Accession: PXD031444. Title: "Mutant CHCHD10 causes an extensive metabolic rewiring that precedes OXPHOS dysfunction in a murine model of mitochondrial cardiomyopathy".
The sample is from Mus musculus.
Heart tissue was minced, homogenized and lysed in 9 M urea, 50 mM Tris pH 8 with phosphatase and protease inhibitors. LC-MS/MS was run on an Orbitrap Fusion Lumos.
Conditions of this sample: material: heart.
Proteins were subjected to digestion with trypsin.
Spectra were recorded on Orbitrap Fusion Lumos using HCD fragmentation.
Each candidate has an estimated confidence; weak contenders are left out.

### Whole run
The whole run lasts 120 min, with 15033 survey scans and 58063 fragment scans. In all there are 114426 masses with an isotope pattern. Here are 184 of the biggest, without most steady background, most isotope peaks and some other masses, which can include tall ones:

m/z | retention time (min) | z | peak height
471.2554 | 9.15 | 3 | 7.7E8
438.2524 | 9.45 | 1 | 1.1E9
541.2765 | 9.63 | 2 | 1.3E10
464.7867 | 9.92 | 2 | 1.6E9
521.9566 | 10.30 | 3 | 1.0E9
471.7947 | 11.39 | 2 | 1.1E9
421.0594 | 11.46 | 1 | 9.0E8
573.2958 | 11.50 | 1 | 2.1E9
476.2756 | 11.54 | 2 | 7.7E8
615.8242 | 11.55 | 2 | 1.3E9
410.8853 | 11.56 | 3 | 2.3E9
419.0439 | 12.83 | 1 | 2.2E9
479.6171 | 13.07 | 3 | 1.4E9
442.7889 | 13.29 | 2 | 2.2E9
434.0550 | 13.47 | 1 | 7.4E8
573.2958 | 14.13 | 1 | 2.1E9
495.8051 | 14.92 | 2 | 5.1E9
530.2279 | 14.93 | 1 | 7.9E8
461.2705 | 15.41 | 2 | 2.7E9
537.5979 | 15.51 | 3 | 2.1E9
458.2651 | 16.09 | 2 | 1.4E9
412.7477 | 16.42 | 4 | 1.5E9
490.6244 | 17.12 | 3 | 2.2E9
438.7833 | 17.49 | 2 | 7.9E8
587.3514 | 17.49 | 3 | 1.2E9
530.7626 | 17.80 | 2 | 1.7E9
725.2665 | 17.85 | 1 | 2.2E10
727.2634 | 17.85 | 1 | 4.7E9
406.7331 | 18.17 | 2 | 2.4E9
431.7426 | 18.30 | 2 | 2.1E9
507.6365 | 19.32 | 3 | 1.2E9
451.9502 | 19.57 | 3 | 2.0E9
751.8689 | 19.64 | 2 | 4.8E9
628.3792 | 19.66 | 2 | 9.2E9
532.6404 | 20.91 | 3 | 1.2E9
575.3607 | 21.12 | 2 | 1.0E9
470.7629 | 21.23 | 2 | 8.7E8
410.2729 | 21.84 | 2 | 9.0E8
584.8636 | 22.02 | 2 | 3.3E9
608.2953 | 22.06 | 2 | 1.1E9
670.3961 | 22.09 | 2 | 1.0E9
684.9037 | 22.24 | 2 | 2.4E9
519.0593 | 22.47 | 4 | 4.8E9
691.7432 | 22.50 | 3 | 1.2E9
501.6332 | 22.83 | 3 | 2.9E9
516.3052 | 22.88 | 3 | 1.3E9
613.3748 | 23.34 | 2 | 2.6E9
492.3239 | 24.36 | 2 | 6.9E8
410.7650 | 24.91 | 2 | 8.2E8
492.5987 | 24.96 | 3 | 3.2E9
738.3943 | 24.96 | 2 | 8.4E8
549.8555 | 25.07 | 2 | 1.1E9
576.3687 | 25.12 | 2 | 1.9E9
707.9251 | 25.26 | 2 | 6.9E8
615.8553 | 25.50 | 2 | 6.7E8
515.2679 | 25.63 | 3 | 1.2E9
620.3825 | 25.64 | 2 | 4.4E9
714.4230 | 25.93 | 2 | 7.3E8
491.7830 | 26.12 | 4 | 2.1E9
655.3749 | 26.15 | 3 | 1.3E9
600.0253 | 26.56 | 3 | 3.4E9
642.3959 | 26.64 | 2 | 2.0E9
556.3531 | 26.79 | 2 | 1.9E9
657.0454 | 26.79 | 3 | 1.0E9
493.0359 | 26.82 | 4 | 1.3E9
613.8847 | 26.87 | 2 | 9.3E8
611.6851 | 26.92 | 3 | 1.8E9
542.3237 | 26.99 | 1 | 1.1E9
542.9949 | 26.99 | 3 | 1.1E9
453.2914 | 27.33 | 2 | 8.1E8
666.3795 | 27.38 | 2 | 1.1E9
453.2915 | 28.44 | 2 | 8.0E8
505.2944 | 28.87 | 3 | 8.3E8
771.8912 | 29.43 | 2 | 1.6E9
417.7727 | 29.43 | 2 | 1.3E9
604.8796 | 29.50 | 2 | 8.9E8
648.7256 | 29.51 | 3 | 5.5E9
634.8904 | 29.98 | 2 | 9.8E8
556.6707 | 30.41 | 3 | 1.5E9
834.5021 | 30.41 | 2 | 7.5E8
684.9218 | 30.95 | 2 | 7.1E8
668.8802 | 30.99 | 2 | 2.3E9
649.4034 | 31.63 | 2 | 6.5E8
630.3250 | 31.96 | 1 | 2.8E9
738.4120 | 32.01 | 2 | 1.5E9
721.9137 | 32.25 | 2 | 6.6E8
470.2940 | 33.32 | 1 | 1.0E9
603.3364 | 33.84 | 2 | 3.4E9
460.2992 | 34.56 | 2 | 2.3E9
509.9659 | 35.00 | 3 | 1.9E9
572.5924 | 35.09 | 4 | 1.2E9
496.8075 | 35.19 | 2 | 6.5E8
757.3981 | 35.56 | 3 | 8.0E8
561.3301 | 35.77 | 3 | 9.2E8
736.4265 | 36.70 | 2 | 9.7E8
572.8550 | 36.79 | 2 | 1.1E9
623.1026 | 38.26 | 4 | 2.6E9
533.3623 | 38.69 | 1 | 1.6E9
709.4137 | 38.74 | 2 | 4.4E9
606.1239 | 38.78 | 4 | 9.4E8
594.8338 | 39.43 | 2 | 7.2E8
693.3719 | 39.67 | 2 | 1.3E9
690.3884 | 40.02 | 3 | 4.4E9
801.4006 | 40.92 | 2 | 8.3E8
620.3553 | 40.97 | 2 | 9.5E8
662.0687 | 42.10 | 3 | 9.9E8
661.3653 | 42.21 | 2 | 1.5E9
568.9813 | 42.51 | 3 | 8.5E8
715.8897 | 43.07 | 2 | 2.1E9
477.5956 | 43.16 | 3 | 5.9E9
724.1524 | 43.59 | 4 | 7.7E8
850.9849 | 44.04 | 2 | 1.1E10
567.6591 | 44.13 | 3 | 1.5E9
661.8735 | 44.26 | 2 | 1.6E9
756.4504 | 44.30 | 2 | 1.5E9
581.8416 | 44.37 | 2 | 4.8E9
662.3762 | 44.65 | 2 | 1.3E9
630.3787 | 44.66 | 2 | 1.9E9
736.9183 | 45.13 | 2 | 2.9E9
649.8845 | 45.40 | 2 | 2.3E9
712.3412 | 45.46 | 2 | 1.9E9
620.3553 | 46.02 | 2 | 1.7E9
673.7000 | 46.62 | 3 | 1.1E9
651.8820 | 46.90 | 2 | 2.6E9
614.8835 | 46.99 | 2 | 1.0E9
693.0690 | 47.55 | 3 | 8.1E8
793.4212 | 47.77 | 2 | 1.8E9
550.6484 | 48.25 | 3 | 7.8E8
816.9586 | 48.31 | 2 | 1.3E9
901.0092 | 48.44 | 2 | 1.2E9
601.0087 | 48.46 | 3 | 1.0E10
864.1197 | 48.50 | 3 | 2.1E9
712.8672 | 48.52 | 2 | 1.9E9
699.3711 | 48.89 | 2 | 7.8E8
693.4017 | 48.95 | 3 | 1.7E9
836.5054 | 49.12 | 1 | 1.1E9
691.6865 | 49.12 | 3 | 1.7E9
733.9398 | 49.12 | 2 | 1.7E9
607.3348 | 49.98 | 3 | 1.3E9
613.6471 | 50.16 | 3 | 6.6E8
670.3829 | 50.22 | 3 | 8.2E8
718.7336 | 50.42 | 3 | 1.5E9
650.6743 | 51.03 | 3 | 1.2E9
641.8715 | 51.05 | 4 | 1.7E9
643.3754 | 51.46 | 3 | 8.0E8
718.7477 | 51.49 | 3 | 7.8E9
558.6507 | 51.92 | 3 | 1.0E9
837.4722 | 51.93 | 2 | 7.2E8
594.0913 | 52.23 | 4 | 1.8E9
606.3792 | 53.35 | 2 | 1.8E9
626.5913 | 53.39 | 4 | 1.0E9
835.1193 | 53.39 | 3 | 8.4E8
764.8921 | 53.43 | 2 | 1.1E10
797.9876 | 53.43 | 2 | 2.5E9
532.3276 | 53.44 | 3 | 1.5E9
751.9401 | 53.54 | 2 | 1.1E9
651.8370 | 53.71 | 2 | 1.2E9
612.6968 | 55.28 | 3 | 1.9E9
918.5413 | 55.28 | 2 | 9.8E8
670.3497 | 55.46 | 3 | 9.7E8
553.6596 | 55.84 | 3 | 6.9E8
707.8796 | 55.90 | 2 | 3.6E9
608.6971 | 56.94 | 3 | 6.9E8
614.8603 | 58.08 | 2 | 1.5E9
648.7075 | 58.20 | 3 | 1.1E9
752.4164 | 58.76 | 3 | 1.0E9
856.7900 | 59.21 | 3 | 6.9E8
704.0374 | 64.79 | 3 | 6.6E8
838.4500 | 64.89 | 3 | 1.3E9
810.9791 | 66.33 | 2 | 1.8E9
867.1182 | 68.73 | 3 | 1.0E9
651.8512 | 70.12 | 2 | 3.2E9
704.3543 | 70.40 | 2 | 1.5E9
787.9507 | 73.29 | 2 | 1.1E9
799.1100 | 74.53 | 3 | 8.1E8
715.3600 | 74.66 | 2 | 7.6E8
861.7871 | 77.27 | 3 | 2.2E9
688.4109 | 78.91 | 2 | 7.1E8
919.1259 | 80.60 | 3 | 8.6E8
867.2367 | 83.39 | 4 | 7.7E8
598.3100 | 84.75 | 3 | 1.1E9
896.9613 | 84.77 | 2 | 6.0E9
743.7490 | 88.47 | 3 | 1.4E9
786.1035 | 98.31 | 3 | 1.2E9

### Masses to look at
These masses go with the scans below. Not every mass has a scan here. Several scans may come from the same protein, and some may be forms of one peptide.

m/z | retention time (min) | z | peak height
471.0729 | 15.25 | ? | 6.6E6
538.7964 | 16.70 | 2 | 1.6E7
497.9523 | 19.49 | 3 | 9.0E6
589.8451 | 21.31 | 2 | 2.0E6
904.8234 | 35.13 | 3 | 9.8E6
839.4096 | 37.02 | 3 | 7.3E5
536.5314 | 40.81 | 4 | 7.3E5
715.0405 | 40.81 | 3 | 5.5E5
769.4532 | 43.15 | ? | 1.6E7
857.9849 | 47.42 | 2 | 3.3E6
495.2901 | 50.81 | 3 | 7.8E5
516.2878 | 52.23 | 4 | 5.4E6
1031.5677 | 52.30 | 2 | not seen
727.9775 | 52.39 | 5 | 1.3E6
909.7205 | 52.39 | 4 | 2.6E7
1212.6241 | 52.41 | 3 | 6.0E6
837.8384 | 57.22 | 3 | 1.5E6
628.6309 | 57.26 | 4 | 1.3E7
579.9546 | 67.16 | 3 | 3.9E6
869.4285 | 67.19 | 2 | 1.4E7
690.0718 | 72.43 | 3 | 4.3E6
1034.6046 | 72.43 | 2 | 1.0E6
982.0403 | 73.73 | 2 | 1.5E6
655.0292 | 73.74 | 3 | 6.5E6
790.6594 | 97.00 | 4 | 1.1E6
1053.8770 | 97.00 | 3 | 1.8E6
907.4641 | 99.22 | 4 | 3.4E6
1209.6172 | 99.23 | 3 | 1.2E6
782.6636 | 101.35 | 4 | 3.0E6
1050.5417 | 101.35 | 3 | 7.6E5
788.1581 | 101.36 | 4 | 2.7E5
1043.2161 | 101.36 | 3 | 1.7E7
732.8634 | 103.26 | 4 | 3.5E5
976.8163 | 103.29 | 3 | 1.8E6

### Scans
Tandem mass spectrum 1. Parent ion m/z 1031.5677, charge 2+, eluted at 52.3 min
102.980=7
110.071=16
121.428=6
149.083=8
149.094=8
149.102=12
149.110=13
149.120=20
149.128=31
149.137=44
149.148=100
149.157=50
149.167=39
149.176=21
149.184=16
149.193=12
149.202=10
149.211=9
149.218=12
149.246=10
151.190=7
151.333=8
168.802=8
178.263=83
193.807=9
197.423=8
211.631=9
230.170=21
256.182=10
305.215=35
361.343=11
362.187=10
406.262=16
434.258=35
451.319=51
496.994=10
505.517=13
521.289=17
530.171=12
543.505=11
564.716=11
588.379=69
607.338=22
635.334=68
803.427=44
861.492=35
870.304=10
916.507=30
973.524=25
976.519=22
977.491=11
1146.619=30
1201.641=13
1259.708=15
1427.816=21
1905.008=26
Assigned peaks: 110.07 -> imm. H | 305.22 -> intact tag | 406.26 -> a1 | 434.26 -> b1 | 451.32 -> y1 | 521.29 -> b2 | 588.38 -> y2 | 607.34 -> a3 | 635.33 -> b3 | 803.43 -> b5 | 861.49 -> y4 | 916.51 -> b6 | 973.52 -> b7 | 976.52 -> y5 | 1146.62 -> y7 | 1201.64 -> b9 | 1259.71 -> y8 | 1427.82 -> y10
Top candidate: [+304.2071]-ESNPALGIDC[+57.0215]LHK[+304.2071]
Probability correct: 99%
Source protein: T-complex protein 1 subunit epsilon (Cct5, P80316)

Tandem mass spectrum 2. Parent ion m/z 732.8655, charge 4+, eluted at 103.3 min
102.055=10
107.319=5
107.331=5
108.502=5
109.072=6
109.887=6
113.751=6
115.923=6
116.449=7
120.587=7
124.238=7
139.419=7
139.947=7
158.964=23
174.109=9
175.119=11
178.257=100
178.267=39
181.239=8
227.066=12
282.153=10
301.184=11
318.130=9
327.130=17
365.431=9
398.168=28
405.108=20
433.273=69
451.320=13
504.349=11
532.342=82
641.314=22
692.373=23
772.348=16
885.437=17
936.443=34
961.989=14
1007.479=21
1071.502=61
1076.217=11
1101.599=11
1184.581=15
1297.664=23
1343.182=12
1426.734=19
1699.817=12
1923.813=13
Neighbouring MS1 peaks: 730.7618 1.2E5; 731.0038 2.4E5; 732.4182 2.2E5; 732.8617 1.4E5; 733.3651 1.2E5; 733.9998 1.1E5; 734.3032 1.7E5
Assigned peaks: 102.06 -> imm. E | 175.12 -> y1 | 327.13 -> int(PDN) | 398.17 -> int(APDN) | 405.11 -> int(C[+57.0215]ED) | 433.27 -> b1 | 504.35 -> a2 | 532.34 -> b2 | 641.31 -> y5 | 692.37 -> b3 | 772.35 -> y6 | 885.44 -> y7 | 936.44 -> b5 | 1007.48 -> b6 | 1071.50 -> y9 | 1184.58 -> y10 | 1297.66 -> y11
Top candidate: [+304.2071]-QVC[+57.0215]EDAPDNAVQLLGELMNQSHR
Probability correct: 99%
Source protein: N-acetylgalactosamine kinase (Galk2, Q68FH4)

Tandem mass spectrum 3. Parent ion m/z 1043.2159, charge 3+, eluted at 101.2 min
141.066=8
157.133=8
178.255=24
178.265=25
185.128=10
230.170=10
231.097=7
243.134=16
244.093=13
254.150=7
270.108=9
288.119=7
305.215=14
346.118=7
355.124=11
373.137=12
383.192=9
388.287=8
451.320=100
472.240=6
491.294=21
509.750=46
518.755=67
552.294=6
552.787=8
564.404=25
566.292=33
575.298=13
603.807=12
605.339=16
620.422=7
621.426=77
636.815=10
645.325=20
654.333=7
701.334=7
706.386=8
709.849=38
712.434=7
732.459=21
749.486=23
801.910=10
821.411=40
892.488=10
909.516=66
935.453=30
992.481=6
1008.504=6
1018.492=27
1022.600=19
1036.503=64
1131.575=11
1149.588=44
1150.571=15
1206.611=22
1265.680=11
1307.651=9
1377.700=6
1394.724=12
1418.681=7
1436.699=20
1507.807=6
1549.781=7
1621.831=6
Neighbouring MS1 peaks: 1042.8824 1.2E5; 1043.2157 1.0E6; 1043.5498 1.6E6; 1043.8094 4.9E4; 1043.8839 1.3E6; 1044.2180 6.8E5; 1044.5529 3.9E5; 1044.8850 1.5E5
Assigned peaks: 157.13 -> int(IA-28) | 185.13 -> int(IA) | 231.10 -> int(TE) | 243.13 -> int(EI) | 244.09 -> int(DQ) | 270.11 -> int(GTE-18) | 288.12 -> int(GTE) | 305.22 -> intact tag | 346.12 -> int(C[+57.0215]QG) | 355.12 -> int(EDQ-18) | 373.14 -> int(EDQ) | 451.32 -> y1 | 491.29 -> b1 | 564.40 -> y2 | 605.34 -> b2 | 621.43 -> y3 | 706.39 -> b3 | 732.46 -> y4-17 | 749.49 -> y4 | 821.41 -> b4 | 892.49 -> y5-17 | 909.52 -> y5 | 935.45 -> b5 | 1008.50 -> a6 | 1018.49 -> b6-18 | 1022.60 -> y6 | 1036.50 -> b6 | 1131.58 -> b7-18 | 1149.59 -> b7 | 1206.61 -> b8 | 1265.68 -> y8 | 1307.65 -> b9 | 1377.70 -> y9-17 | 1394.72 -> y9 | 1418.68 -> b10-18 | 1436.70 -> b10 | 1507.81 -> y10 | 1549.78 -> b11
Top candidate: [+304.2071]-WNTDNTLGTEIAIEDQIC[+57.0215]QGLK[+304.2071]
Probability correct: 99%
Source protein: Non-selective voltage-gated ion channel VDAC2 (Vdac2, Q60930)

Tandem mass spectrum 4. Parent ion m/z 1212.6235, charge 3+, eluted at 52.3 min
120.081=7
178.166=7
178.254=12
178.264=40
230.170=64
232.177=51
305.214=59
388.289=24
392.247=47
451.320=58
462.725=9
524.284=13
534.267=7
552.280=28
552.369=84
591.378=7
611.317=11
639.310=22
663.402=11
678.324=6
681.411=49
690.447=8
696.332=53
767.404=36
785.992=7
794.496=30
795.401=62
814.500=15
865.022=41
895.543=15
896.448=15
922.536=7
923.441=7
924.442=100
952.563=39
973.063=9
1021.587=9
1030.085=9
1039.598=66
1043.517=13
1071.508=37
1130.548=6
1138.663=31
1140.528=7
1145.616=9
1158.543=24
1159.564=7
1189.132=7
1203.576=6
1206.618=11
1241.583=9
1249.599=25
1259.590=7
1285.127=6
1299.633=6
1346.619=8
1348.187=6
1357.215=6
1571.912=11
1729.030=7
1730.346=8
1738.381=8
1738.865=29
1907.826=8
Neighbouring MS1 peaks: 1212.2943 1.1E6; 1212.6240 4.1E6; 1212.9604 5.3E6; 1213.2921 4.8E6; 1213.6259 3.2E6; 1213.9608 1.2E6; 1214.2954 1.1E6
Assigned peaks: 120.08 -> imm. F | 305.21 -> intact tag | 392.25 -> b1 | 451.32 -> y1 | 524.28 -> a2 | 534.27 -> b2-18 | 552.28 -> b2 | 552.37 -> y2 | 591.38 -> int(TGK[+304.2071]) | 611.32 -> a3 | 639.31 -> b3 | 663.40 -> y3-18 | 678.32 -> b4-18 | 681.41 -> y3 | 690.45 -> int(TGK[+304.2071]V) | 696.33 -> b4 | 767.40 -> a5 | 785.99 -> y9^2+ | 794.50 -> y4 | 795.40 -> b5 | 814.50 -> y10^2+ | 865.02 -> y11^2+ | 895.54 -> y5 | 896.45 -> a6 | 922.54 -> y12^2+ | 924.44 -> b6 | 952.56 -> y6 | 973.06 -> y13^2+ | 1021.59 -> y7-18 | 1030.09 -> y14^2+ | 1039.60 -> y7 | 1043.52 -> a7 | 1071.51 -> b7 | 1130.55 -> a8 | 1138.66 -> y8 | 1140.53 -> b8-18 | 1145.62 -> y17^2+ | 1158.54 -> b8 | 1189.13 -> y18^2+ | 1206.62 -> p-18^3+ | 1241.58 -> b9-18 | 1249.60 -> b19^2+ | 1259.59 -> b9 | 1346.62 -> b10 | 1729.03 -> y11 | 1907.83 -> b16
Top candidate: [+304.2071]-SC[+57.0215]SGVEFSTSGSSNTDTGK[+304.2071]VSGTLETK[+304.2071]
Probability correct: 99%
Source protein: Non-selective voltage-gated ion channel VDAC2 (Vdac2, Q60930)

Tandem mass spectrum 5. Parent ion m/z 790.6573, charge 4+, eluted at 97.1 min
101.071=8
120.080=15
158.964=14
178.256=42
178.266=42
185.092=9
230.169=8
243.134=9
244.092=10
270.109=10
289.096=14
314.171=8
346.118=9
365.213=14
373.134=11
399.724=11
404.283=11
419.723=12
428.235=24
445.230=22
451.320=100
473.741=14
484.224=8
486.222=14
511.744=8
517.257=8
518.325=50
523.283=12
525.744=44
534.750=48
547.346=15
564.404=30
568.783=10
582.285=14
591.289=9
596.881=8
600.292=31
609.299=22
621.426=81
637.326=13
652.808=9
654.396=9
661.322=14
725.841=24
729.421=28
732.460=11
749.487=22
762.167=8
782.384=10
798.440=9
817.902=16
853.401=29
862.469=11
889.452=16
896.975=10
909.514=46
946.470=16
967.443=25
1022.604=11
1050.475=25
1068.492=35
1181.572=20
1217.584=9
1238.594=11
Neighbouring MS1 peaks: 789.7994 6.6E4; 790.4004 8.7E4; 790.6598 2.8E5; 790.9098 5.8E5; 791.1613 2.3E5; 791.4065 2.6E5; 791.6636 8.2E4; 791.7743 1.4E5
Against scan 3, this peptide measures about 31.97 Da heavier. Shared peaks include scan 3's y1, y2, y3, y4, y5 and y6. Moved by the same mass: that scan's b2 to 637.33, b4 to 853.40, b5 to 967.44, b6 to 1068.49, b7 to 1181.57.
Assigned peaks: 101.07 -> imm. Q | 314.17 -> int(EIA) | 346.12 -> int(C[+57.0215]QG) | 373.13 -> int(EDQ) | 451.32 -> y1 | 486.22 -> int(IEDQ) | 523.28 -> b1 | 564.40 -> y2 | 621.43 -> y3 | 637.33 -> b2 | 732.46 -> y4-17 | 749.49 -> y4 | 853.40 -> b4 | 909.51 -> y5 | 967.44 -> b5 | 1022.60 -> y6 | 1050.48 -> b6-18 | 1068.49 -> b6 | 1181.57 -> b7 | 1238.59 -> b8
Top candidate: [+304.2071]-W[+31.9898]NTDNTLGTEIAIEDQIC[+57.0215]QGLK[+304.2071]
Probability correct: 90%
Source protein: Non-selective voltage-gated ion channel VDAC2 (Vdac2, Q60930)

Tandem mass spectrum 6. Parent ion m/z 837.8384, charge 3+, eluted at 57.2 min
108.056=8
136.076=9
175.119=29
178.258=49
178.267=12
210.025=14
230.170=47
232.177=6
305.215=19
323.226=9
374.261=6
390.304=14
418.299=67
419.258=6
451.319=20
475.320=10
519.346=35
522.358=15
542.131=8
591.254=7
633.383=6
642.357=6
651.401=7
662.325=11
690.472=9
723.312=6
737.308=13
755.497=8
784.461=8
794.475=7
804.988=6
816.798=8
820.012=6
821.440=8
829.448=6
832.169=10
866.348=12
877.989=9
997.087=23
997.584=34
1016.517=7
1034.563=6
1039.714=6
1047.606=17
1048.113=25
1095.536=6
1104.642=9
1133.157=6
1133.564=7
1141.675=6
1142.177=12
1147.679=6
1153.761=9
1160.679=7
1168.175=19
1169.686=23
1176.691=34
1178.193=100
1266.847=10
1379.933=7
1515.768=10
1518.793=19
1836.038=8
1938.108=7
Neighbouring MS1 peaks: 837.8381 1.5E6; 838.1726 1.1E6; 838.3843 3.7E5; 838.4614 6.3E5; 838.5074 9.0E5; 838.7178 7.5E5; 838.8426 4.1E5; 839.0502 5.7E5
Assigned peaks: 175.12 -> y1 | 305.22 -> intact tag | 390.30 -> a1 | 418.30 -> b1 | 519.35 -> b2 | 690.47 -> y6^2+ | 832.17 -> p-17^3+ | 997.09 -> y11^2+ | 997.58 -> y11^2+ iso1 | 1039.71 -> y3 | 1047.61 -> y12^2+ | 1048.11 -> y12^2+ iso1 | 1153.76 -> y4 | 1160.68 -> b12-17^2+ | 1266.85 -> y5 | 1379.93 -> y6
Top candidate: [+304.2071]-LTPEEEEILNK[+304.2071]K[+304.2071]R
Probability correct: 99%
Source protein: Small ribosomal subunit protein eS8 (Rps8, P62242)

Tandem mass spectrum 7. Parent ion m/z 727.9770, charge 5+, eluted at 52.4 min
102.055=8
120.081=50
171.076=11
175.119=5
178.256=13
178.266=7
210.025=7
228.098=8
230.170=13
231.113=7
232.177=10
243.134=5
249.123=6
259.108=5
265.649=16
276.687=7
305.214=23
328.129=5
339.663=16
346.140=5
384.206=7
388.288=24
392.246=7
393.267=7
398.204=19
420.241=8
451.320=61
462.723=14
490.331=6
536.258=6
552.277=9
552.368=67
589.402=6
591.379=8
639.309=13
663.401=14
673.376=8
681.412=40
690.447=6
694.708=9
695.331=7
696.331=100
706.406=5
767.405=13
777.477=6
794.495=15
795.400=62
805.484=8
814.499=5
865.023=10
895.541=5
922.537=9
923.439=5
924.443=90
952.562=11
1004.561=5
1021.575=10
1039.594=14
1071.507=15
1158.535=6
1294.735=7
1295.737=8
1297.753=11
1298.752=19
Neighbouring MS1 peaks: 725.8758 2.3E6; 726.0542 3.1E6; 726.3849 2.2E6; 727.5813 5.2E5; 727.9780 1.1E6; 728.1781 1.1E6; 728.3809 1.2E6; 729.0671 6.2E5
Same neutral mass as scan 4, at another charge and at about the same time. Recurring here: that scan's y3, y4, y5, y6, y7, y10^2+, y11^2+ and y12^2+.
Assigned peaks: 102.06 -> imm. E | 120.08 -> imm. F | 243.13 -> int(LE) | 276.69 -> y2^2+ | 305.21 -> intact tag | 392.25 -> b1 | 451.32 -> y1 | 490.33 -> int(GK[+304.2071]) | 552.28 -> b2 | 552.37 -> y2 | 589.40 -> int(GK[+304.2071]V) | 591.38 -> int(TGK[+304.2071]) | 639.31 -> b3 | 663.40 -> y3-18 | 681.41 -> y3 | 690.45 -> int(TGK[+304.2071]V) | 696.33 -> b4 | 706.41 -> int(DTGK[+304.2071]) | 767.41 -> a5 | 794.50 -> y4 | 795.40 -> b5 | 814.50 -> y10^2+ | 865.02 -> y11^2+ | 895.54 -> y5 | 922.54 -> y12^2+ | 924.44 -> b6 | 952.56 -> y6 | 1039.59 -> y7 | 1071.51 -> b7 | 1158.54 -> b8
Top candidate: [+304.2071]-SC[+57.0215]SGVEFSTSGSSNTDTGK[+304.2071]VSGTLETK[+304.2071]
Probability correct: 99%
Source protein: Non-selective voltage-gated ion channel VDAC2 (Vdac2, Q60930)

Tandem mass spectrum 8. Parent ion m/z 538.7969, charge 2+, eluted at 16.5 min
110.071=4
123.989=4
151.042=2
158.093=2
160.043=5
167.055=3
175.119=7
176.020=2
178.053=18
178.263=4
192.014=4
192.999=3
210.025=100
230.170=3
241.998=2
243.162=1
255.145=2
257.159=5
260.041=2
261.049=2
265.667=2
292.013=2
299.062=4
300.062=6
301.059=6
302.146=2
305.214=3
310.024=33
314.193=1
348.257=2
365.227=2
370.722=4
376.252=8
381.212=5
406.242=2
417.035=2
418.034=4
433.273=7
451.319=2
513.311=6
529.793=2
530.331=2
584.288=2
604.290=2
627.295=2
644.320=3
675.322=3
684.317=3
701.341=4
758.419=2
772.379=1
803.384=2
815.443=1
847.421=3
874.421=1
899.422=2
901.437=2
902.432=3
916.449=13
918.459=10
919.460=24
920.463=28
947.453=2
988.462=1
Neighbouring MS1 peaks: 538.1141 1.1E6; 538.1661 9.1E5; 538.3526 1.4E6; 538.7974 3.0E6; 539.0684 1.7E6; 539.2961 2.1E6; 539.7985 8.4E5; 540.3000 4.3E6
Assigned peaks: 158.09 -> y1-17 | 175.12 -> y1 | 302.15 -> y3-17 | 305.21 -> intact tag | 348.26 -> a1 | 376.25 -> b1 | 433.27 -> b2 | 529.79 -> p-18^2+ | 530.33 -> b3 | 627.30 -> y6-17 | 644.32 -> y6 | 684.32 -> y7-17 | 701.34 -> y7 | 758.42 -> b5 | 815.44 -> b6
Top candidate: [+304.2071]-AGPPMGSR
Probability correct: 90%
Source protein: Eukaryotic translation initiation factor 4H (Eif4h, Q9WUK2)

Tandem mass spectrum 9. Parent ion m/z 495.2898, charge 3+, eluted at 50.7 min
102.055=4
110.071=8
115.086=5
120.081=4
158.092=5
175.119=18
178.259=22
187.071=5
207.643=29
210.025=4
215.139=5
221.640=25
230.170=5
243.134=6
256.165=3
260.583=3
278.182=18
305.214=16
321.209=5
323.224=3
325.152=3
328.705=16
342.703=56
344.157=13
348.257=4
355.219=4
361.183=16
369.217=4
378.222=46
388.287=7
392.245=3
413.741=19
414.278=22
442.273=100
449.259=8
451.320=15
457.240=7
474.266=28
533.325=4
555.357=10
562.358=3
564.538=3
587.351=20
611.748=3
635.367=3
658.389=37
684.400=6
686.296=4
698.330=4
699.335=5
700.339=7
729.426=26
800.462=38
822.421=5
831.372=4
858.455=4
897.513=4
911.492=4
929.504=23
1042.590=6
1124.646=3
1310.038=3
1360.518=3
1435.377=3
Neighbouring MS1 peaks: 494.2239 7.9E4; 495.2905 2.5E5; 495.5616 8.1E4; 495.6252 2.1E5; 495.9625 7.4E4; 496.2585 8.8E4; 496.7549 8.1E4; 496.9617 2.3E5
Assigned peaks: 102.06 -> imm. E | 110.07 -> imm. H | 158.09 -> y1-17 | 175.12 -> y1 | 187.07 -> int(GE) | 215.14 -> int(LE-28) | 221.64 -> b1^2+ | 243.13 -> int(LE) | 256.17 -> int(AAL) | 278.18 -> b2^2+ | 305.21 -> intact tag | 342.70 -> b3^2+ | 344.16 -> y3-17 | 361.18 -> y3 | 369.22 -> b4-18^2+ | 378.22 -> b4^2+ | 413.74 -> b5^2+ | 414.28 -> a1 | 442.27 -> b1 | 449.26 -> b6^2+ | 457.24 -> y4-17 | 474.27 -> y4 | 555.36 -> b2 | 587.35 -> y5 | 658.39 -> y6 | 684.40 -> b3 | 729.43 -> y7 | 800.46 -> y8 | 897.51 -> b6 | 911.49 -> y9-18 | 929.50 -> y9 | 1042.59 -> y10
Top candidate: [+304.2071]-HLEAAALLGER
Probability correct: 99%
Source protein: tRNA (adenine(58)-N(1))-methyltransferase non-catalytic subunit TRM6 (Trmt6, Q8CE96)

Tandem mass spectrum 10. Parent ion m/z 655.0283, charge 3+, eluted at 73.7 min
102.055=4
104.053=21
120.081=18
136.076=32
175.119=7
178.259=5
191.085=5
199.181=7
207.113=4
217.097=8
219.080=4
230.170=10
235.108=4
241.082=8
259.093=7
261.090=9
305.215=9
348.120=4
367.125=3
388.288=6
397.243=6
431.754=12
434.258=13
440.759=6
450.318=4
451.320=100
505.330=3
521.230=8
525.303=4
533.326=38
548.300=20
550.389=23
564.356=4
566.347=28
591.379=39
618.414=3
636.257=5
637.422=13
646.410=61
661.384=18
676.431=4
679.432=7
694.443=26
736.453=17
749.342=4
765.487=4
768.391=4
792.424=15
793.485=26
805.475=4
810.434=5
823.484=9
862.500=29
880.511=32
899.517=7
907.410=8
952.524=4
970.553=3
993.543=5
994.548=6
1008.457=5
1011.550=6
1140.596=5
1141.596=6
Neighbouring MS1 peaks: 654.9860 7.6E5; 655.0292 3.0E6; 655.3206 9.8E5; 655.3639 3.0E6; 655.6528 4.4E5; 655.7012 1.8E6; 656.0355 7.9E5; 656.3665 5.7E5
Assigned peaks: 102.06 -> imm. E | 104.05 -> imm. M | 120.08 -> imm. F | 191.09 -> int(SM-28) | 207.11 -> int(FS-28) | 217.10 -> int(FS-18) | 219.08 -> int(SM) | 235.11 -> int(FS) | 241.08 -> int(EE-18) | 259.09 -> int(EE) | 261.09 -> int(ME) | 305.22 -> intact tag | 348.12 -> int(SME) | 434.26 -> b1 | 451.32 -> y1 | 505.33 -> a2 | 533.33 -> b2 | 550.39 -> y2 | 618.41 -> a3 | 637.42 -> y3 | 646.41 -> b3 | 676.43 -> y4-18 | 694.44 -> y4 | 765.49 -> a4 | 793.49 -> b4 | 805.48 -> y5-18 | 823.48 -> y5 | 862.50 -> b5-18 | 880.51 -> b5 | 952.52 -> y6 | 993.54 -> b6-18 | 994.55 -> b6-18 iso1 | 1011.55 -> b6 | 1140.60 -> b7 | 1141.60 -> b7 iso1
Top candidate: [+304.2071]-EVIFSMEEGSVK[+304.2071]
Probability correct: 99%
Source protein: Echinoderm microtubule-associated protein-like 2 (Eml2, Q7TNG5)

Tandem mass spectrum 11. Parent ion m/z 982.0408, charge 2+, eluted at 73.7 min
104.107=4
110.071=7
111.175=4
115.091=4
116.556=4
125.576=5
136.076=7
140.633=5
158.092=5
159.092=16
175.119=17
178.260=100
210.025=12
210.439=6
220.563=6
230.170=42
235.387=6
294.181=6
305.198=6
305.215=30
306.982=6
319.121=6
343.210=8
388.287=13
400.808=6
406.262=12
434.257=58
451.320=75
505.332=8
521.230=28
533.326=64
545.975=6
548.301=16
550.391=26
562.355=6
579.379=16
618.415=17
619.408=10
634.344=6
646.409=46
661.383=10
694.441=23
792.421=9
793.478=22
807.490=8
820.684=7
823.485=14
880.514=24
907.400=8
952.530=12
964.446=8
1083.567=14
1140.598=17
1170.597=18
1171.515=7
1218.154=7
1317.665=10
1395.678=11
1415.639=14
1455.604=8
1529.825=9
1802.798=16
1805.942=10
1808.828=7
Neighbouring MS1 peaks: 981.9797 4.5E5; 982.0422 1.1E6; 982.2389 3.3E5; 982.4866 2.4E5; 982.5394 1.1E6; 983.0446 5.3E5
Same neutral mass as scan 10, in a different charge state and at about the same time. The peaks in common include scan 10's b4, b5, b7, y1, y2, y4, y5 and y6.
Assigned peaks: 305.22 -> intact tag | 406.26 -> a1 | 434.26 -> b1 | 451.32 -> y1 | 505.33 -> a2 | 533.33 -> b2 | 550.39 -> y2 | 618.42 -> a3 | 619.41 -> y3-18 | 646.41 -> b3 | 694.44 -> y4 | 793.48 -> b4 | 823.49 -> y5 | 880.51 -> b5 | 952.53 -> y6 | 1083.57 -> y7 | 1140.60 -> b7 | 1170.60 -> y8 | 1317.67 -> y9 | 1395.68 -> b10-18 | 1529.83 -> y11
Top candidate: [+304.2071]-EVIFSMEEGSVK[+304.2071]
Probability correct: 99%
Source protein: Echinoderm microtubule-associated protein-like 2 (Eml2, Q7TNG5)

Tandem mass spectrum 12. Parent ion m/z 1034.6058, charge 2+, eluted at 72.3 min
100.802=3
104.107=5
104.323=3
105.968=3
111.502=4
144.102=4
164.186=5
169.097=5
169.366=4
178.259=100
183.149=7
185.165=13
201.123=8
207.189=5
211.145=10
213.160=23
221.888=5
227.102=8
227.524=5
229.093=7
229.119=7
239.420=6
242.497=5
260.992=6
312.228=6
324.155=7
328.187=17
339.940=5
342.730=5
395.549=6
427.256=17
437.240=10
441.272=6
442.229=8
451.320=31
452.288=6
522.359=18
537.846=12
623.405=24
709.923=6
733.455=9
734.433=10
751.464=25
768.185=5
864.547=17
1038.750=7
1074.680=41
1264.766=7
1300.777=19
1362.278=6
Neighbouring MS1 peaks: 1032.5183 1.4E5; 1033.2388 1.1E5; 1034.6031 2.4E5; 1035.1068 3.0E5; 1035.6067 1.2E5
Assigned peaks: 183.15 -> int(PL-28) | 185.17 -> a2 | 201.12 -> int(DI-28) | 211.15 -> int(PL) | 213.16 -> b2 | 227.10 -> int(PE) | 229.09 -> int(NN) | 229.12 -> int(DI) | 312.23 -> b3 | 324.16 -> int(PEP) | 328.19 -> int(LVD) | 427.26 -> b4 | 437.24 -> int(PEPL) | 441.27 -> int(LVDI) | 442.23 -> int(VDIN) | 451.32 -> y1 | 452.29 -> int(PLIQ) | 522.36 -> y2 | 623.41 -> y3 | 733.46 -> y4-18 | 734.43 -> y4-17 | 751.46 -> y4 | 864.55 -> y5 | 1074.68 -> y7 | 1300.78 -> y9
Top candidate: VLVDINNPEPLIQTAK[+304.2071]
Probability correct: 99%
Source protein: T-complex protein 1 subunit epsilon (Cct5, P80316)

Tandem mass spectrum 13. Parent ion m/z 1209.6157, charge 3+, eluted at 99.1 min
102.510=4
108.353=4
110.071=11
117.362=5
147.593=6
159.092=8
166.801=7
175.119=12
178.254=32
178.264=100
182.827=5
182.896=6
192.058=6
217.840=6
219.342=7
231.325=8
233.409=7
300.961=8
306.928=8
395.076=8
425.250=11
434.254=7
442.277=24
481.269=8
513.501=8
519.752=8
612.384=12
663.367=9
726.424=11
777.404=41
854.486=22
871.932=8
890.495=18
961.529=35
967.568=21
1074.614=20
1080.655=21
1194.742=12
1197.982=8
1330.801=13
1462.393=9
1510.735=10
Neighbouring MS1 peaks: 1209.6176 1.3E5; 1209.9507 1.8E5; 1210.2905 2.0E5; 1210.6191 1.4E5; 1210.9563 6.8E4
Assigned peaks: 110.07 -> imm. H | 159.09 -> imm. W | 175.12 -> y1 | 425.25 -> y4-17 | 434.25 -> b1 | 442.28 -> y4 | 612.38 -> y6 | 663.37 -> b4 | 726.42 -> y7 | 777.40 -> b5 | 854.49 -> y8 | 890.50 -> b6 | 961.53 -> b7 | 967.57 -> y9 | 1074.61 -> b8 | 1080.66 -> y10 | 1330.80 -> y12
Top candidate: [+304.2071]-ETGANLAIC[+57.0215]QWGFDDEANHLLLQNGLPAVR
Probability correct: 90%
Source protein: T-complex protein 1 subunit epsilon (Cct5, P80316)

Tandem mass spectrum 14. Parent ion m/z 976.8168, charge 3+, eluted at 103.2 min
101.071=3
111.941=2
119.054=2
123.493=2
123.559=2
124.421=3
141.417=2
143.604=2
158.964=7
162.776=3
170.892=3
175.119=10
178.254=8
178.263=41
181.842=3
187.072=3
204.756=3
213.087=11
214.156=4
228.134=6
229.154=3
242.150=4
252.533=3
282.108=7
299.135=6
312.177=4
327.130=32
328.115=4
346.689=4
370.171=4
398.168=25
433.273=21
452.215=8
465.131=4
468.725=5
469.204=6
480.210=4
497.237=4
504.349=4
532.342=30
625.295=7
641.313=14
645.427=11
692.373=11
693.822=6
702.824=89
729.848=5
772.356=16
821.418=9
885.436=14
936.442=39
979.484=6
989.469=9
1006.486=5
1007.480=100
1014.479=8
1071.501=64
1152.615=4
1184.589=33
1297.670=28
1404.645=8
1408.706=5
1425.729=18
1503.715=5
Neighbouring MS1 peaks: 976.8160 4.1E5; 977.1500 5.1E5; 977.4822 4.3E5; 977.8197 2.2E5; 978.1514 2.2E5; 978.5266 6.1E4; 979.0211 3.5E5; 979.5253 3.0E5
Same neutral mass as scan 2, in a different charge state and at about the same time. Shared peaks include scan 2's b6, y1, y5, y6, y7, y9, y10 and y11.
Assigned peaks: 101.07 -> imm. Q | 175.12 -> y1 | 187.07 -> int(DA) | 213.09 -> int(PD) | 214.16 -> int(QL-28) | 228.13 -> int(VQ) | 242.15 -> int(QL) | 312.18 -> y2 | 327.13 -> int(PDN) | 398.17 -> int(APDN) | 433.27 -> b1 | 497.24 -> int(PDNAV) | 504.35 -> a2 | 532.34 -> b2 | 625.30 -> int(PDNAVQ) | 641.31 -> y5 | 692.37 -> b3 | 772.36 -> y6 | 821.42 -> b4 | 885.44 -> y7 | 936.44 -> b5 | 979.48 -> a6 | 989.47 -> b6-18 | 1007.48 -> b6 | 1014.48 -> y8 | 1071.50 -> y9 | 1184.59 -> y10 | 1297.67 -> y11 | 1404.65 -> b10 | 1408.71 -> y12-17 | 1425.73 -> y12 | 1503.72 -> b11
Top candidate: [+304.2071]-QVC[+57.0215]EDAPDNAVQLLGELMNQSHR
Probability correct: 99%
Source protein: N-acetylgalactosamine kinase (Galk2, Q68FH4)

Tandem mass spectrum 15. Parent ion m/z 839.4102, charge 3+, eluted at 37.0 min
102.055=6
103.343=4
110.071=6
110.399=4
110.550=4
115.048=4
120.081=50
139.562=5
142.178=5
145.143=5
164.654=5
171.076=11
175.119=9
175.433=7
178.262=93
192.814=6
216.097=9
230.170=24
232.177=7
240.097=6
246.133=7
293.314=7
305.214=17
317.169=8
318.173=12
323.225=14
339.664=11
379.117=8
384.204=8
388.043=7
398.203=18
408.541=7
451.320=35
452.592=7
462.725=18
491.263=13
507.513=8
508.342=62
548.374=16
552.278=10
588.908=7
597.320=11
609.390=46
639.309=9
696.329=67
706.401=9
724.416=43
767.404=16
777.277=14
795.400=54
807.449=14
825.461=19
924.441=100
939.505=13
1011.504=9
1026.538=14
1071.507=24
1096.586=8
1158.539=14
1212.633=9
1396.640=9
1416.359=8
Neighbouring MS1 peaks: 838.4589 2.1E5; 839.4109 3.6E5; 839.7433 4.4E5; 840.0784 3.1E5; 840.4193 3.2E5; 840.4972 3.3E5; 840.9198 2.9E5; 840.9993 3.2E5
Against scan 7, this peptide measures about 1119.64 Da lighter. Shared peaks include that scan's b2, b3, b4, b5, b6, b7, b8 and y1.
Assigned peaks: 102.06 -> imm. E | 120.08 -> imm. F | 216.10 -> int(NT) | 305.21 -> intact tag | 451.32 -> y1 | 508.34 -> y2 | 552.28 -> b2 | 609.39 -> y3 | 639.31 -> b3 | 696.33 -> b4 | 706.40 -> y4-18 | 724.42 -> y4 | 767.40 -> a5 | 795.40 -> b5 | 807.45 -> y5-18 | 825.46 -> y5 | 924.44 -> b6 | 939.51 -> y6 | 1026.54 -> y7 | 1071.51 -> b7 | 1158.54 -> b8
Top candidate: [+304.2071]-SC[+57.0215]SGVEFSTSGSSNTDTGK[+304.2071]
Probability correct: 99%
Source protein: Non-selective voltage-gated ion channel VDAC2 (Vdac2, Q60930)

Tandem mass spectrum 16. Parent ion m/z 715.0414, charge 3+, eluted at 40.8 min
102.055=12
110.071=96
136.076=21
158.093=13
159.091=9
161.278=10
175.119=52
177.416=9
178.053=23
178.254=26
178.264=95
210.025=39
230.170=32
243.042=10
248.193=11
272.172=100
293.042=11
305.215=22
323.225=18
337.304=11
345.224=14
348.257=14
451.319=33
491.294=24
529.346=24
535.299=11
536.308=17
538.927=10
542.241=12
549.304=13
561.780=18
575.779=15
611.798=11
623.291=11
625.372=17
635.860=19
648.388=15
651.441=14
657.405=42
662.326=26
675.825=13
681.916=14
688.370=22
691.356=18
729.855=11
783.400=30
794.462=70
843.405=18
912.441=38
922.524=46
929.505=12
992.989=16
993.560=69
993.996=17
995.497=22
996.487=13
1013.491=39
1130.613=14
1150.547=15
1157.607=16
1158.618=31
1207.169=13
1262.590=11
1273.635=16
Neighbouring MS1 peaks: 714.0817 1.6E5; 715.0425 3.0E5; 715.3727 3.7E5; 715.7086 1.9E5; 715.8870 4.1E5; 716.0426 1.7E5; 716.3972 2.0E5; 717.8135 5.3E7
Assigned peaks: 102.06 -> imm. E | 110.07 -> imm. H | 136.08 -> imm. Y | 158.09 -> y1-17 | 159.09 -> imm. W | 175.12 -> y1 | 305.22 -> intact tag | 345.22 -> y3 | 491.29 -> b1 | 529.35 -> y5 | 575.78 -> b6^2+ | 657.41 -> y6 | 783.40 -> b3 | 794.46 -> y7 | 843.41 -> b11^2+ | 912.44 -> b4 | 922.52 -> y8 | 993.56 -> y9 | 1013.49 -> b5 | 1130.61 -> y10 | 1150.55 -> b6
Top candidate: [+304.2071]-WYEETHAQHQALGIR
Probability correct: 99%
Source protein: Microtubule-associated protein 1S (Map1s, Q8C052)

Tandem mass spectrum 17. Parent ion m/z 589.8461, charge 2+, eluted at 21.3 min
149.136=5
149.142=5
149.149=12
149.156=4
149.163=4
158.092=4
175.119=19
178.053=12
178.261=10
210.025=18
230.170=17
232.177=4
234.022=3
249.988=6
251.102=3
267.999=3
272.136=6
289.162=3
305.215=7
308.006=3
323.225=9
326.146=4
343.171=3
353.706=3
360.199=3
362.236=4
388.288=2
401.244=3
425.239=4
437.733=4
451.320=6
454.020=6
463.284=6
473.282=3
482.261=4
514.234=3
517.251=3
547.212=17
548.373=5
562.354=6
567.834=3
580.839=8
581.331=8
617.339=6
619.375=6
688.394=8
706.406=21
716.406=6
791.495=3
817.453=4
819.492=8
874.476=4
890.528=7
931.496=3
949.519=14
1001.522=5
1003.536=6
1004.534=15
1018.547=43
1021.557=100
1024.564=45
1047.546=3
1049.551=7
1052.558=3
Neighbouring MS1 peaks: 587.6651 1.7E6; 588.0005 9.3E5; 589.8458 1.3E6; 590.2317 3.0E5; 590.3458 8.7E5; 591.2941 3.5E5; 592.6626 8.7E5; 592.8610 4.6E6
Assigned peaks: 158.09 -> y1-17 | 175.12 -> y1 | 272.14 -> y2-17 | 289.16 -> y2 | 305.22 -> intact tag | 343.17 -> y3-17 | 360.20 -> y3 | 362.24 -> b1 | 463.28 -> b2 | 473.28 -> y4 | 562.35 -> b3 | 580.84 -> p-18^2+ | 581.33 -> p-17^2+ | 617.34 -> y6 | 619.38 -> b4 | 688.39 -> b5-18 | 706.41 -> b5 | 716.41 -> y7 | 791.50 -> a6 | 817.45 -> y8 | 819.49 -> b6 | 890.53 -> b7
Top candidate: [+304.2071]-GTVGSIANR
Probability correct: 99%
Source protein: Microtubule-associated protein 1S (Map1s, Q8C052)

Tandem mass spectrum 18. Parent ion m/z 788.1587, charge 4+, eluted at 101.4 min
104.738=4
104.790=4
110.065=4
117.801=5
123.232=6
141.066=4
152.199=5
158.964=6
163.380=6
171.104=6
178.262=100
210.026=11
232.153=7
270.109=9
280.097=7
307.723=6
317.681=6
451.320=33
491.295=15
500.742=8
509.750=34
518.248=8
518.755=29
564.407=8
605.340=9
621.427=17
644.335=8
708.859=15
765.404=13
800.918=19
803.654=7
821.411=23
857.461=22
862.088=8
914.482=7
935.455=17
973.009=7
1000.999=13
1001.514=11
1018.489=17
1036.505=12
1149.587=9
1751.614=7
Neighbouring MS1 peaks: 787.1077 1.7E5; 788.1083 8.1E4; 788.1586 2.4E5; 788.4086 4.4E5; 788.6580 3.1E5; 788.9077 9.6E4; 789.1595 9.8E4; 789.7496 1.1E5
Against scan 3, this peptide measures about 21.98 Da heavier. The peaks in common include that scan's b2, b4, b5, b6, b7, y1, y2 and y3.
Assigned peaks: 451.32 -> y1 | 491.30 -> b1 | 564.41 -> y2 | 605.34 -> b2 | 621.43 -> y3 | 644.34 -> y8^2+ | 708.86 -> y9^2+ | 765.40 -> y10^2+ | 800.92 -> y11^2+ | 821.41 -> b4 | 857.46 -> y12^2+ | 935.46 -> b5 | 1018.49 -> b6-18 | 1036.51 -> b6 | 1149.59 -> b7
Top candidate: [+304.2071]-WNTDNTLGTEIAIEDQIC[+57.0215]QGLK[+304.2071] with a sodium ion in place of a proton (+21.982 Da) (unlocalised)
Probability correct: 90%
Source protein: Non-selective voltage-gated ion channel VDAC2 (Vdac2, Q60930)

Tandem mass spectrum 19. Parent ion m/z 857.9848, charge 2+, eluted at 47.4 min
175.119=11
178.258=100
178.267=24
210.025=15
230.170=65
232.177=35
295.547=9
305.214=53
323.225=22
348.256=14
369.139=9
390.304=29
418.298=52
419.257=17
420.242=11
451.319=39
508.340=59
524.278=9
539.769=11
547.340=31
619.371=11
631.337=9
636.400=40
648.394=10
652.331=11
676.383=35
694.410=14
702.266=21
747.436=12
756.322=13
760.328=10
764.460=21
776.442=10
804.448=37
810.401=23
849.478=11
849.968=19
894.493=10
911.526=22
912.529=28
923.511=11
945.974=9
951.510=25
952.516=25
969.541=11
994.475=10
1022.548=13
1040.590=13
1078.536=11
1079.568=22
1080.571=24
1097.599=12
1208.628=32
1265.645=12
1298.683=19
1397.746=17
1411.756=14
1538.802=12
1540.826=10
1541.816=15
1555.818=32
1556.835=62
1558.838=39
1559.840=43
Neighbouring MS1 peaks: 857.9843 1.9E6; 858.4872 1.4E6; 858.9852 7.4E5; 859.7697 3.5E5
Assigned peaks: 305.21 -> intact tag | 390.30 -> a1 | 418.30 -> b1 | 451.32 -> y1 | 508.34 -> y2 | 547.34 -> b2 | 619.37 -> y3-17 | 636.40 -> y3 | 648.39 -> a3 | 676.38 -> b3 | 747.44 -> y4-17 | 764.46 -> y4 | 776.44 -> a4 | 804.45 -> b4 | 849.48 -> p-17^2+ | 894.49 -> y5-17 | 911.53 -> y5 | 923.51 -> a5 | 951.51 -> b5 | 952.52 -> b5 iso1 | 1079.57 -> b6 | 1080.57 -> b6 iso1
Top candidate: [+304.2071]-LEEQFQQGK[+304.2071]
Probability correct: 99%
Source protein: Small ribosomal subunit protein eS8 (Rps8, P62242)

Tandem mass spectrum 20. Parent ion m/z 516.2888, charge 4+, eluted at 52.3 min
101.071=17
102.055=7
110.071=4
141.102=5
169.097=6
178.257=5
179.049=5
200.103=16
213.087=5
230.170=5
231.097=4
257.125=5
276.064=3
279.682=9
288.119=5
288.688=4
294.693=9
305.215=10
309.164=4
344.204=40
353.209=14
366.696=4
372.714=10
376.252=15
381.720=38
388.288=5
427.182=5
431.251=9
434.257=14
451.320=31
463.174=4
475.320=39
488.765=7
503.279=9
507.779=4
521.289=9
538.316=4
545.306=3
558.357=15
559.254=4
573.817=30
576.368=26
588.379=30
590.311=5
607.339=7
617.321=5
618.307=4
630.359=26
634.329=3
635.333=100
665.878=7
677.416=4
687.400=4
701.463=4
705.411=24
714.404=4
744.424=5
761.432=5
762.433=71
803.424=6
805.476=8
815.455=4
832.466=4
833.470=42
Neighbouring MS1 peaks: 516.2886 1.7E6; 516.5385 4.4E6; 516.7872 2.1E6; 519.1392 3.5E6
Same neutral mass as scan 1, at another charge and at about the same time. The peaks in common include that scan's b1, b2, b3, b5, y1 and y2.
Assigned peaks: 102.06 -> imm. E | 110.07 -> imm. H | 141.10 -> int(PA-28) | 169.10 -> int(PA) | 276.06 -> int(DC[+57.0215]) | 294.69 -> y2^2+ | 305.22 -> intact tag | 431.25 -> y4^2+ | 434.26 -> b1 | 451.32 -> y1 | 488.77 -> y5^2+ | 503.28 -> b2-18 | 521.29 -> b2 | 545.31 -> y6^2+ | 573.82 -> y7^2+ | 588.38 -> y2 | 607.34 -> a3 | 617.32 -> b3-18 | 618.31 -> b3-17 | 630.36 -> y8^2+ | 635.33 -> b3 | 665.88 -> y9^2+ | 701.46 -> y3 | 714.40 -> y10^2+ | 803.42 -> b5
Top candidate: [+304.2071]-ESNPALGIDC[+57.0215]LHK[+304.2071]
Probability correct: 99%
Source protein: T-complex protein 1 subunit epsilon (Cct5, P80316)

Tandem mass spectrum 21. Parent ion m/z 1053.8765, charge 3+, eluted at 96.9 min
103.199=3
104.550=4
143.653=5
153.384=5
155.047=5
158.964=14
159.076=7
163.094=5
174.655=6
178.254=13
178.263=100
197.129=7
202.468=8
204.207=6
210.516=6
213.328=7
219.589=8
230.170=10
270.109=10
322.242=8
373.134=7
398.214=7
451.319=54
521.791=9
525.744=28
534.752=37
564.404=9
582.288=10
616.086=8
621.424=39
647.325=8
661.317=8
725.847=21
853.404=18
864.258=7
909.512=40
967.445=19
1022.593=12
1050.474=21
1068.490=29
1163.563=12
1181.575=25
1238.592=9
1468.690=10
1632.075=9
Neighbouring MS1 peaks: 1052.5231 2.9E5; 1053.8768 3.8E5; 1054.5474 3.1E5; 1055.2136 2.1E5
Same neutral mass as scan 5, at another charge and at about the same time. Shared peaks include scan 5's b6, b7, b8, y1, y2, y3, y5 and y6.
Assigned peaks: 159.08 -> int(GT) | 373.13 -> int(EDQ) | 451.32 -> y1 | 564.40 -> y2 | 621.42 -> y3 | 853.40 -> b4 | 909.51 -> y5 | 967.45 -> b5 | 1022.59 -> y6 | 1050.47 -> b6-18 | 1068.49 -> b6 | 1163.56 -> b7-18 | 1181.58 -> b7 | 1238.59 -> b8 | 1468.69 -> b10
Top candidate: [+304.2071]-W[+31.9898]NTDNTLGTEIAIEDQIC[+57.0215]QGLK[+304.2071]
Probability correct: 85%
Source protein: Non-selective voltage-gated ion channel VDAC2 (Vdac2, Q60930)

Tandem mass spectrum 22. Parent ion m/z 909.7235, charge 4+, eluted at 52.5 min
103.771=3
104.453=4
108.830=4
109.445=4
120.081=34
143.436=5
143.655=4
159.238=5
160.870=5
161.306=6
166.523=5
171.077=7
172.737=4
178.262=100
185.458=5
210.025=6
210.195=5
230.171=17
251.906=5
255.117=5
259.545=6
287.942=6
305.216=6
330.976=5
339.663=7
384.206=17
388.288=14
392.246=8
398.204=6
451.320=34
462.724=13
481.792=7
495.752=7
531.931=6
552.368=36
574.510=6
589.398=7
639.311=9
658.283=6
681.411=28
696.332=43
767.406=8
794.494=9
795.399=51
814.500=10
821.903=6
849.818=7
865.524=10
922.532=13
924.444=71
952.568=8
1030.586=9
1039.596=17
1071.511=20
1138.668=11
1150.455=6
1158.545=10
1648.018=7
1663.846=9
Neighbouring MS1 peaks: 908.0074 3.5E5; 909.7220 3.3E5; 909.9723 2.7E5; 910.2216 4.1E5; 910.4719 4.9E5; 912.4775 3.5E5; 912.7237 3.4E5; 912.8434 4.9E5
Same neutral mass as scan 4, in a different charge state and at about the same time. Recurring here: that scan's y2, y3, y4, y6, y7, y8, y10^2+ and y12^2+.
Assigned peaks: 120.08 -> imm. F | 305.22 -> intact tag | 392.25 -> b1 | 451.32 -> y1 | 552.37 -> y2 | 589.40 -> int(GK[+304.2071]V) | 639.31 -> b3 | 681.41 -> y3 | 696.33 -> b4 | 767.41 -> a5 | 794.49 -> y4 | 795.40 -> b5 | 814.50 -> y10^2+ | 922.53 -> y12^2+ | 924.44 -> b6 | 952.57 -> y6 | 1039.60 -> y7 | 1071.51 -> b7 | 1138.67 -> y8 | 1158.55 -> b8
Top candidate: [+304.2071]-SC[+57.0215]SGVEFSTSGSSNTDTGK[+304.2071]VSGTLETK[+304.2071]
Probability correct: 99%
Source protein: Non-selective voltage-gated ion channel VDAC2 (Vdac2, Q60930)

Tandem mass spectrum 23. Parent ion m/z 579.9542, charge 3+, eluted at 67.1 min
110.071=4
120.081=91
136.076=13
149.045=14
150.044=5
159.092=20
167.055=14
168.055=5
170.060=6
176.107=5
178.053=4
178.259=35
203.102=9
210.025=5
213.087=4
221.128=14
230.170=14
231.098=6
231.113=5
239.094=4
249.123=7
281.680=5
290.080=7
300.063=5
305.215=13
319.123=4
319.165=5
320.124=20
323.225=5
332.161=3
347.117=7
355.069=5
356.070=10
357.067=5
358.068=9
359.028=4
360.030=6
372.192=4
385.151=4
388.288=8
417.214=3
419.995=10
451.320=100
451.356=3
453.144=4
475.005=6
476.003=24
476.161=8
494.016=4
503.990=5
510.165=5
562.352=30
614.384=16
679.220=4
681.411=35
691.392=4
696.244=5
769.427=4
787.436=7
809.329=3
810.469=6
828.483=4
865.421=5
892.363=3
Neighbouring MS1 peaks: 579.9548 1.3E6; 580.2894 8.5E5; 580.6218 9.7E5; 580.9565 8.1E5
Assigned peaks: 120.08 -> imm. F | 136.08 -> imm. Y | 159.09 -> imm. W | 203.10 -> int(TE-28) | 213.09 -> int(TE-18) | 221.13 -> int(TF-28) | 231.10 -> int(TE) | 231.11 -> int(TF-18) | 249.12 -> int(TF) | 281.68 -> y2-18^2+ | 290.08 -> int(C[+57.0215]E) | 305.22 -> intact tag | 319.12 -> a2 | 347.12 -> b2 | 451.32 -> y1 | 453.14 -> int(C[+57.0215]EY) | 476.16 -> b3 | 510.17 -> int(C[+57.0215]EYG) | 562.35 -> y2-18 | 681.41 -> y3 | 696.24 -> b5 | 809.33 -> b6 | 810.47 -> y4-18 | 828.48 -> y4 | 892.36 -> b7-18
Top candidate: WC[+57.0215]EYGLTFTEK[+304.2071]
Probability correct: 99%
Source protein: Non-selective voltage-gated ion channel VDAC2 (Vdac2, Q60930)

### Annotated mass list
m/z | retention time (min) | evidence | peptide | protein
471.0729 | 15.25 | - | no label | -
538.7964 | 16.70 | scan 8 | [+304.2071]-AGPPMGSR | Eif4h
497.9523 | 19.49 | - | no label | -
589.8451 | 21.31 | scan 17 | [+304.2071]-GTVGSIANR | Map1s
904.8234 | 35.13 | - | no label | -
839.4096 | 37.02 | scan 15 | [+304.2071]-SC[+57.0215]SGVEFSTSGSSNTDTGK[+304.2071] | Vdac2
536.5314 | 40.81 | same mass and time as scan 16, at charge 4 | [+304.2071]-WYEETHAQHQALGIR | Map1s
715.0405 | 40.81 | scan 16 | [+304.2071]-WYEETHAQHQALGIR | Map1s
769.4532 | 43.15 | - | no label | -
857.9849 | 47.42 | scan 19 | [+304.2071]-LEEQFQQGK[+304.2071] | Rps8
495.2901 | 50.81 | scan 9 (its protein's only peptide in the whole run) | [+304.2071]-HLEAAALLGER | Trmt6 (rests on one peptide)
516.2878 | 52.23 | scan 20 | [+304.2071]-ESNPALGIDC[+57.0215]LHK[+304.2071] | Cct5
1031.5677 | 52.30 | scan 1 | [+304.2071]-ESNPALGIDC[+57.0215]LHK[+304.2071] | Cct5
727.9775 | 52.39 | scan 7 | [+304.2071]-SC[+57.0215]SGVEFSTSGSSNTDTGK[+304.2071]VSGTLETK[+304.2071] | Vdac2
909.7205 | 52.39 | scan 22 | [+304.2071]-SC[+57.0215]SGVEFSTSGSSNTDTGK[+304.2071]VSGTLETK[+304.2071] | Vdac2
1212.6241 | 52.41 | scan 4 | [+304.2071]-SC[+57.0215]SGVEFSTSGSSNTDTGK[+304.2071]VSGTLETK[+304.2071] | Vdac2
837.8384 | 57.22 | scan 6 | [+304.2071]-LTPEEEEILNK[+304.2071]K[+304.2071]R | Rps8
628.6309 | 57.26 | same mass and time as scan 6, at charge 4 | [+304.2071]-LTPEEEEILNK[+304.2071]K[+304.2071]R | Rps8
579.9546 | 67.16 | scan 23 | WC[+57.0215]EYGLTFTEK[+304.2071] | Vdac2
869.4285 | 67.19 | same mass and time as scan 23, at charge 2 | WC[+57.0215]EYGLTFTEK[+304.2071] | Vdac2
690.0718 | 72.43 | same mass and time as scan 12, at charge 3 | VLVDINNPEPLIQTAK[+304.2071] | Cct5
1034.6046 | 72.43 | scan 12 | VLVDINNPEPLIQTAK[+304.2071] | Cct5
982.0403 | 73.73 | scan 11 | [+304.2071]-EVIFSMEEGSVK[+304.2071] | Eml2
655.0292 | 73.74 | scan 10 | [+304.2071]-EVIFSMEEGSVK[+304.2071] | Eml2
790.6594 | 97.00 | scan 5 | [+304.2071]-W[+31.9898]NTDNTLGTEIAIEDQIC[+57.0215]QGLK[+304.2071] | Vdac2
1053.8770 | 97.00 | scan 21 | [+304.2071]-W[+31.9898]NTDNTLGTEIAIEDQIC[+57.0215]QGLK[+304.2071] | Vdac2
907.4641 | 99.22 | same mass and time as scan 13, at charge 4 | [+304.2071]-ETGANLAIC[+57.0215]QWGFDDEANHLLLQNGLPAVR | Cct5
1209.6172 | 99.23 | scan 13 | [+304.2071]-ETGANLAIC[+57.0215]QWGFDDEANHLLLQNGLPAVR | Cct5
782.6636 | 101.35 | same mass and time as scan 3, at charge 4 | [+304.2071]-WNTDNTLGTEIAIEDQIC[+57.0215]QGLK[+304.2071] | Vdac2
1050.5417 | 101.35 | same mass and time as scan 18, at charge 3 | [+304.2071]-WNTDNTLGTEIAIEDQIC[+57.0215]QGLK[+304.2071] with a sodium ion in place of a proton (+21.982 Da) (unlocalised) | Vdac2
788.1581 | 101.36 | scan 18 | [+304.2071]-WNTDNTLGTEIAIEDQIC[+57.0215]QGLK[+304.2071] plus a sodium ion in place of a proton (+21.982 Da), site not determined | Vdac2
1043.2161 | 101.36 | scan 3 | [+304.2071]-WNTDNTLGTEIAIEDQIC[+57.0215]QGLK[+304.2071] | Vdac2
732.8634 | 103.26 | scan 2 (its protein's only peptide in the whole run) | [+304.2071]-QVC[+57.0215]EDAPDNAVQLLGELMNQSHR | Galk2 (rests on one peptide)
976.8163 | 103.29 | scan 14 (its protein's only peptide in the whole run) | [+304.2071]-QVC[+57.0215]EDAPDNAVQLLGELMNQSHR | Galk2 (rests on one peptide)

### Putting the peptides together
- Scans 1, 12, 13 and 20: 3 peptides of T-complex protein 1 subunit epsilon (Cct5, P80316). These scans cover residues 155-170, 294-323 and 484-496 of its 541 residues.
- Scans 3, 4, 5, 7, 15, 18, 21, 22 and 23: 4 peptides of Non-selective voltage-gated ion channel VDAC2 (Vdac2, Q60930). These scans cover residues 47-73 and 76-108 of its 295 residues.
- Scans 6 and 19: 2 peptides of Small ribosomal subunit protein eS8 (Rps8, P62242). These scans cover residues 129-141 and 162-170 of its 208 residues.
- Scans 16 and 17: 2 peptides of Microtubule-associated protein 1S (Map1s, Q8C052). These scans cover residues 479-487 and 937-951 of its 973 residues.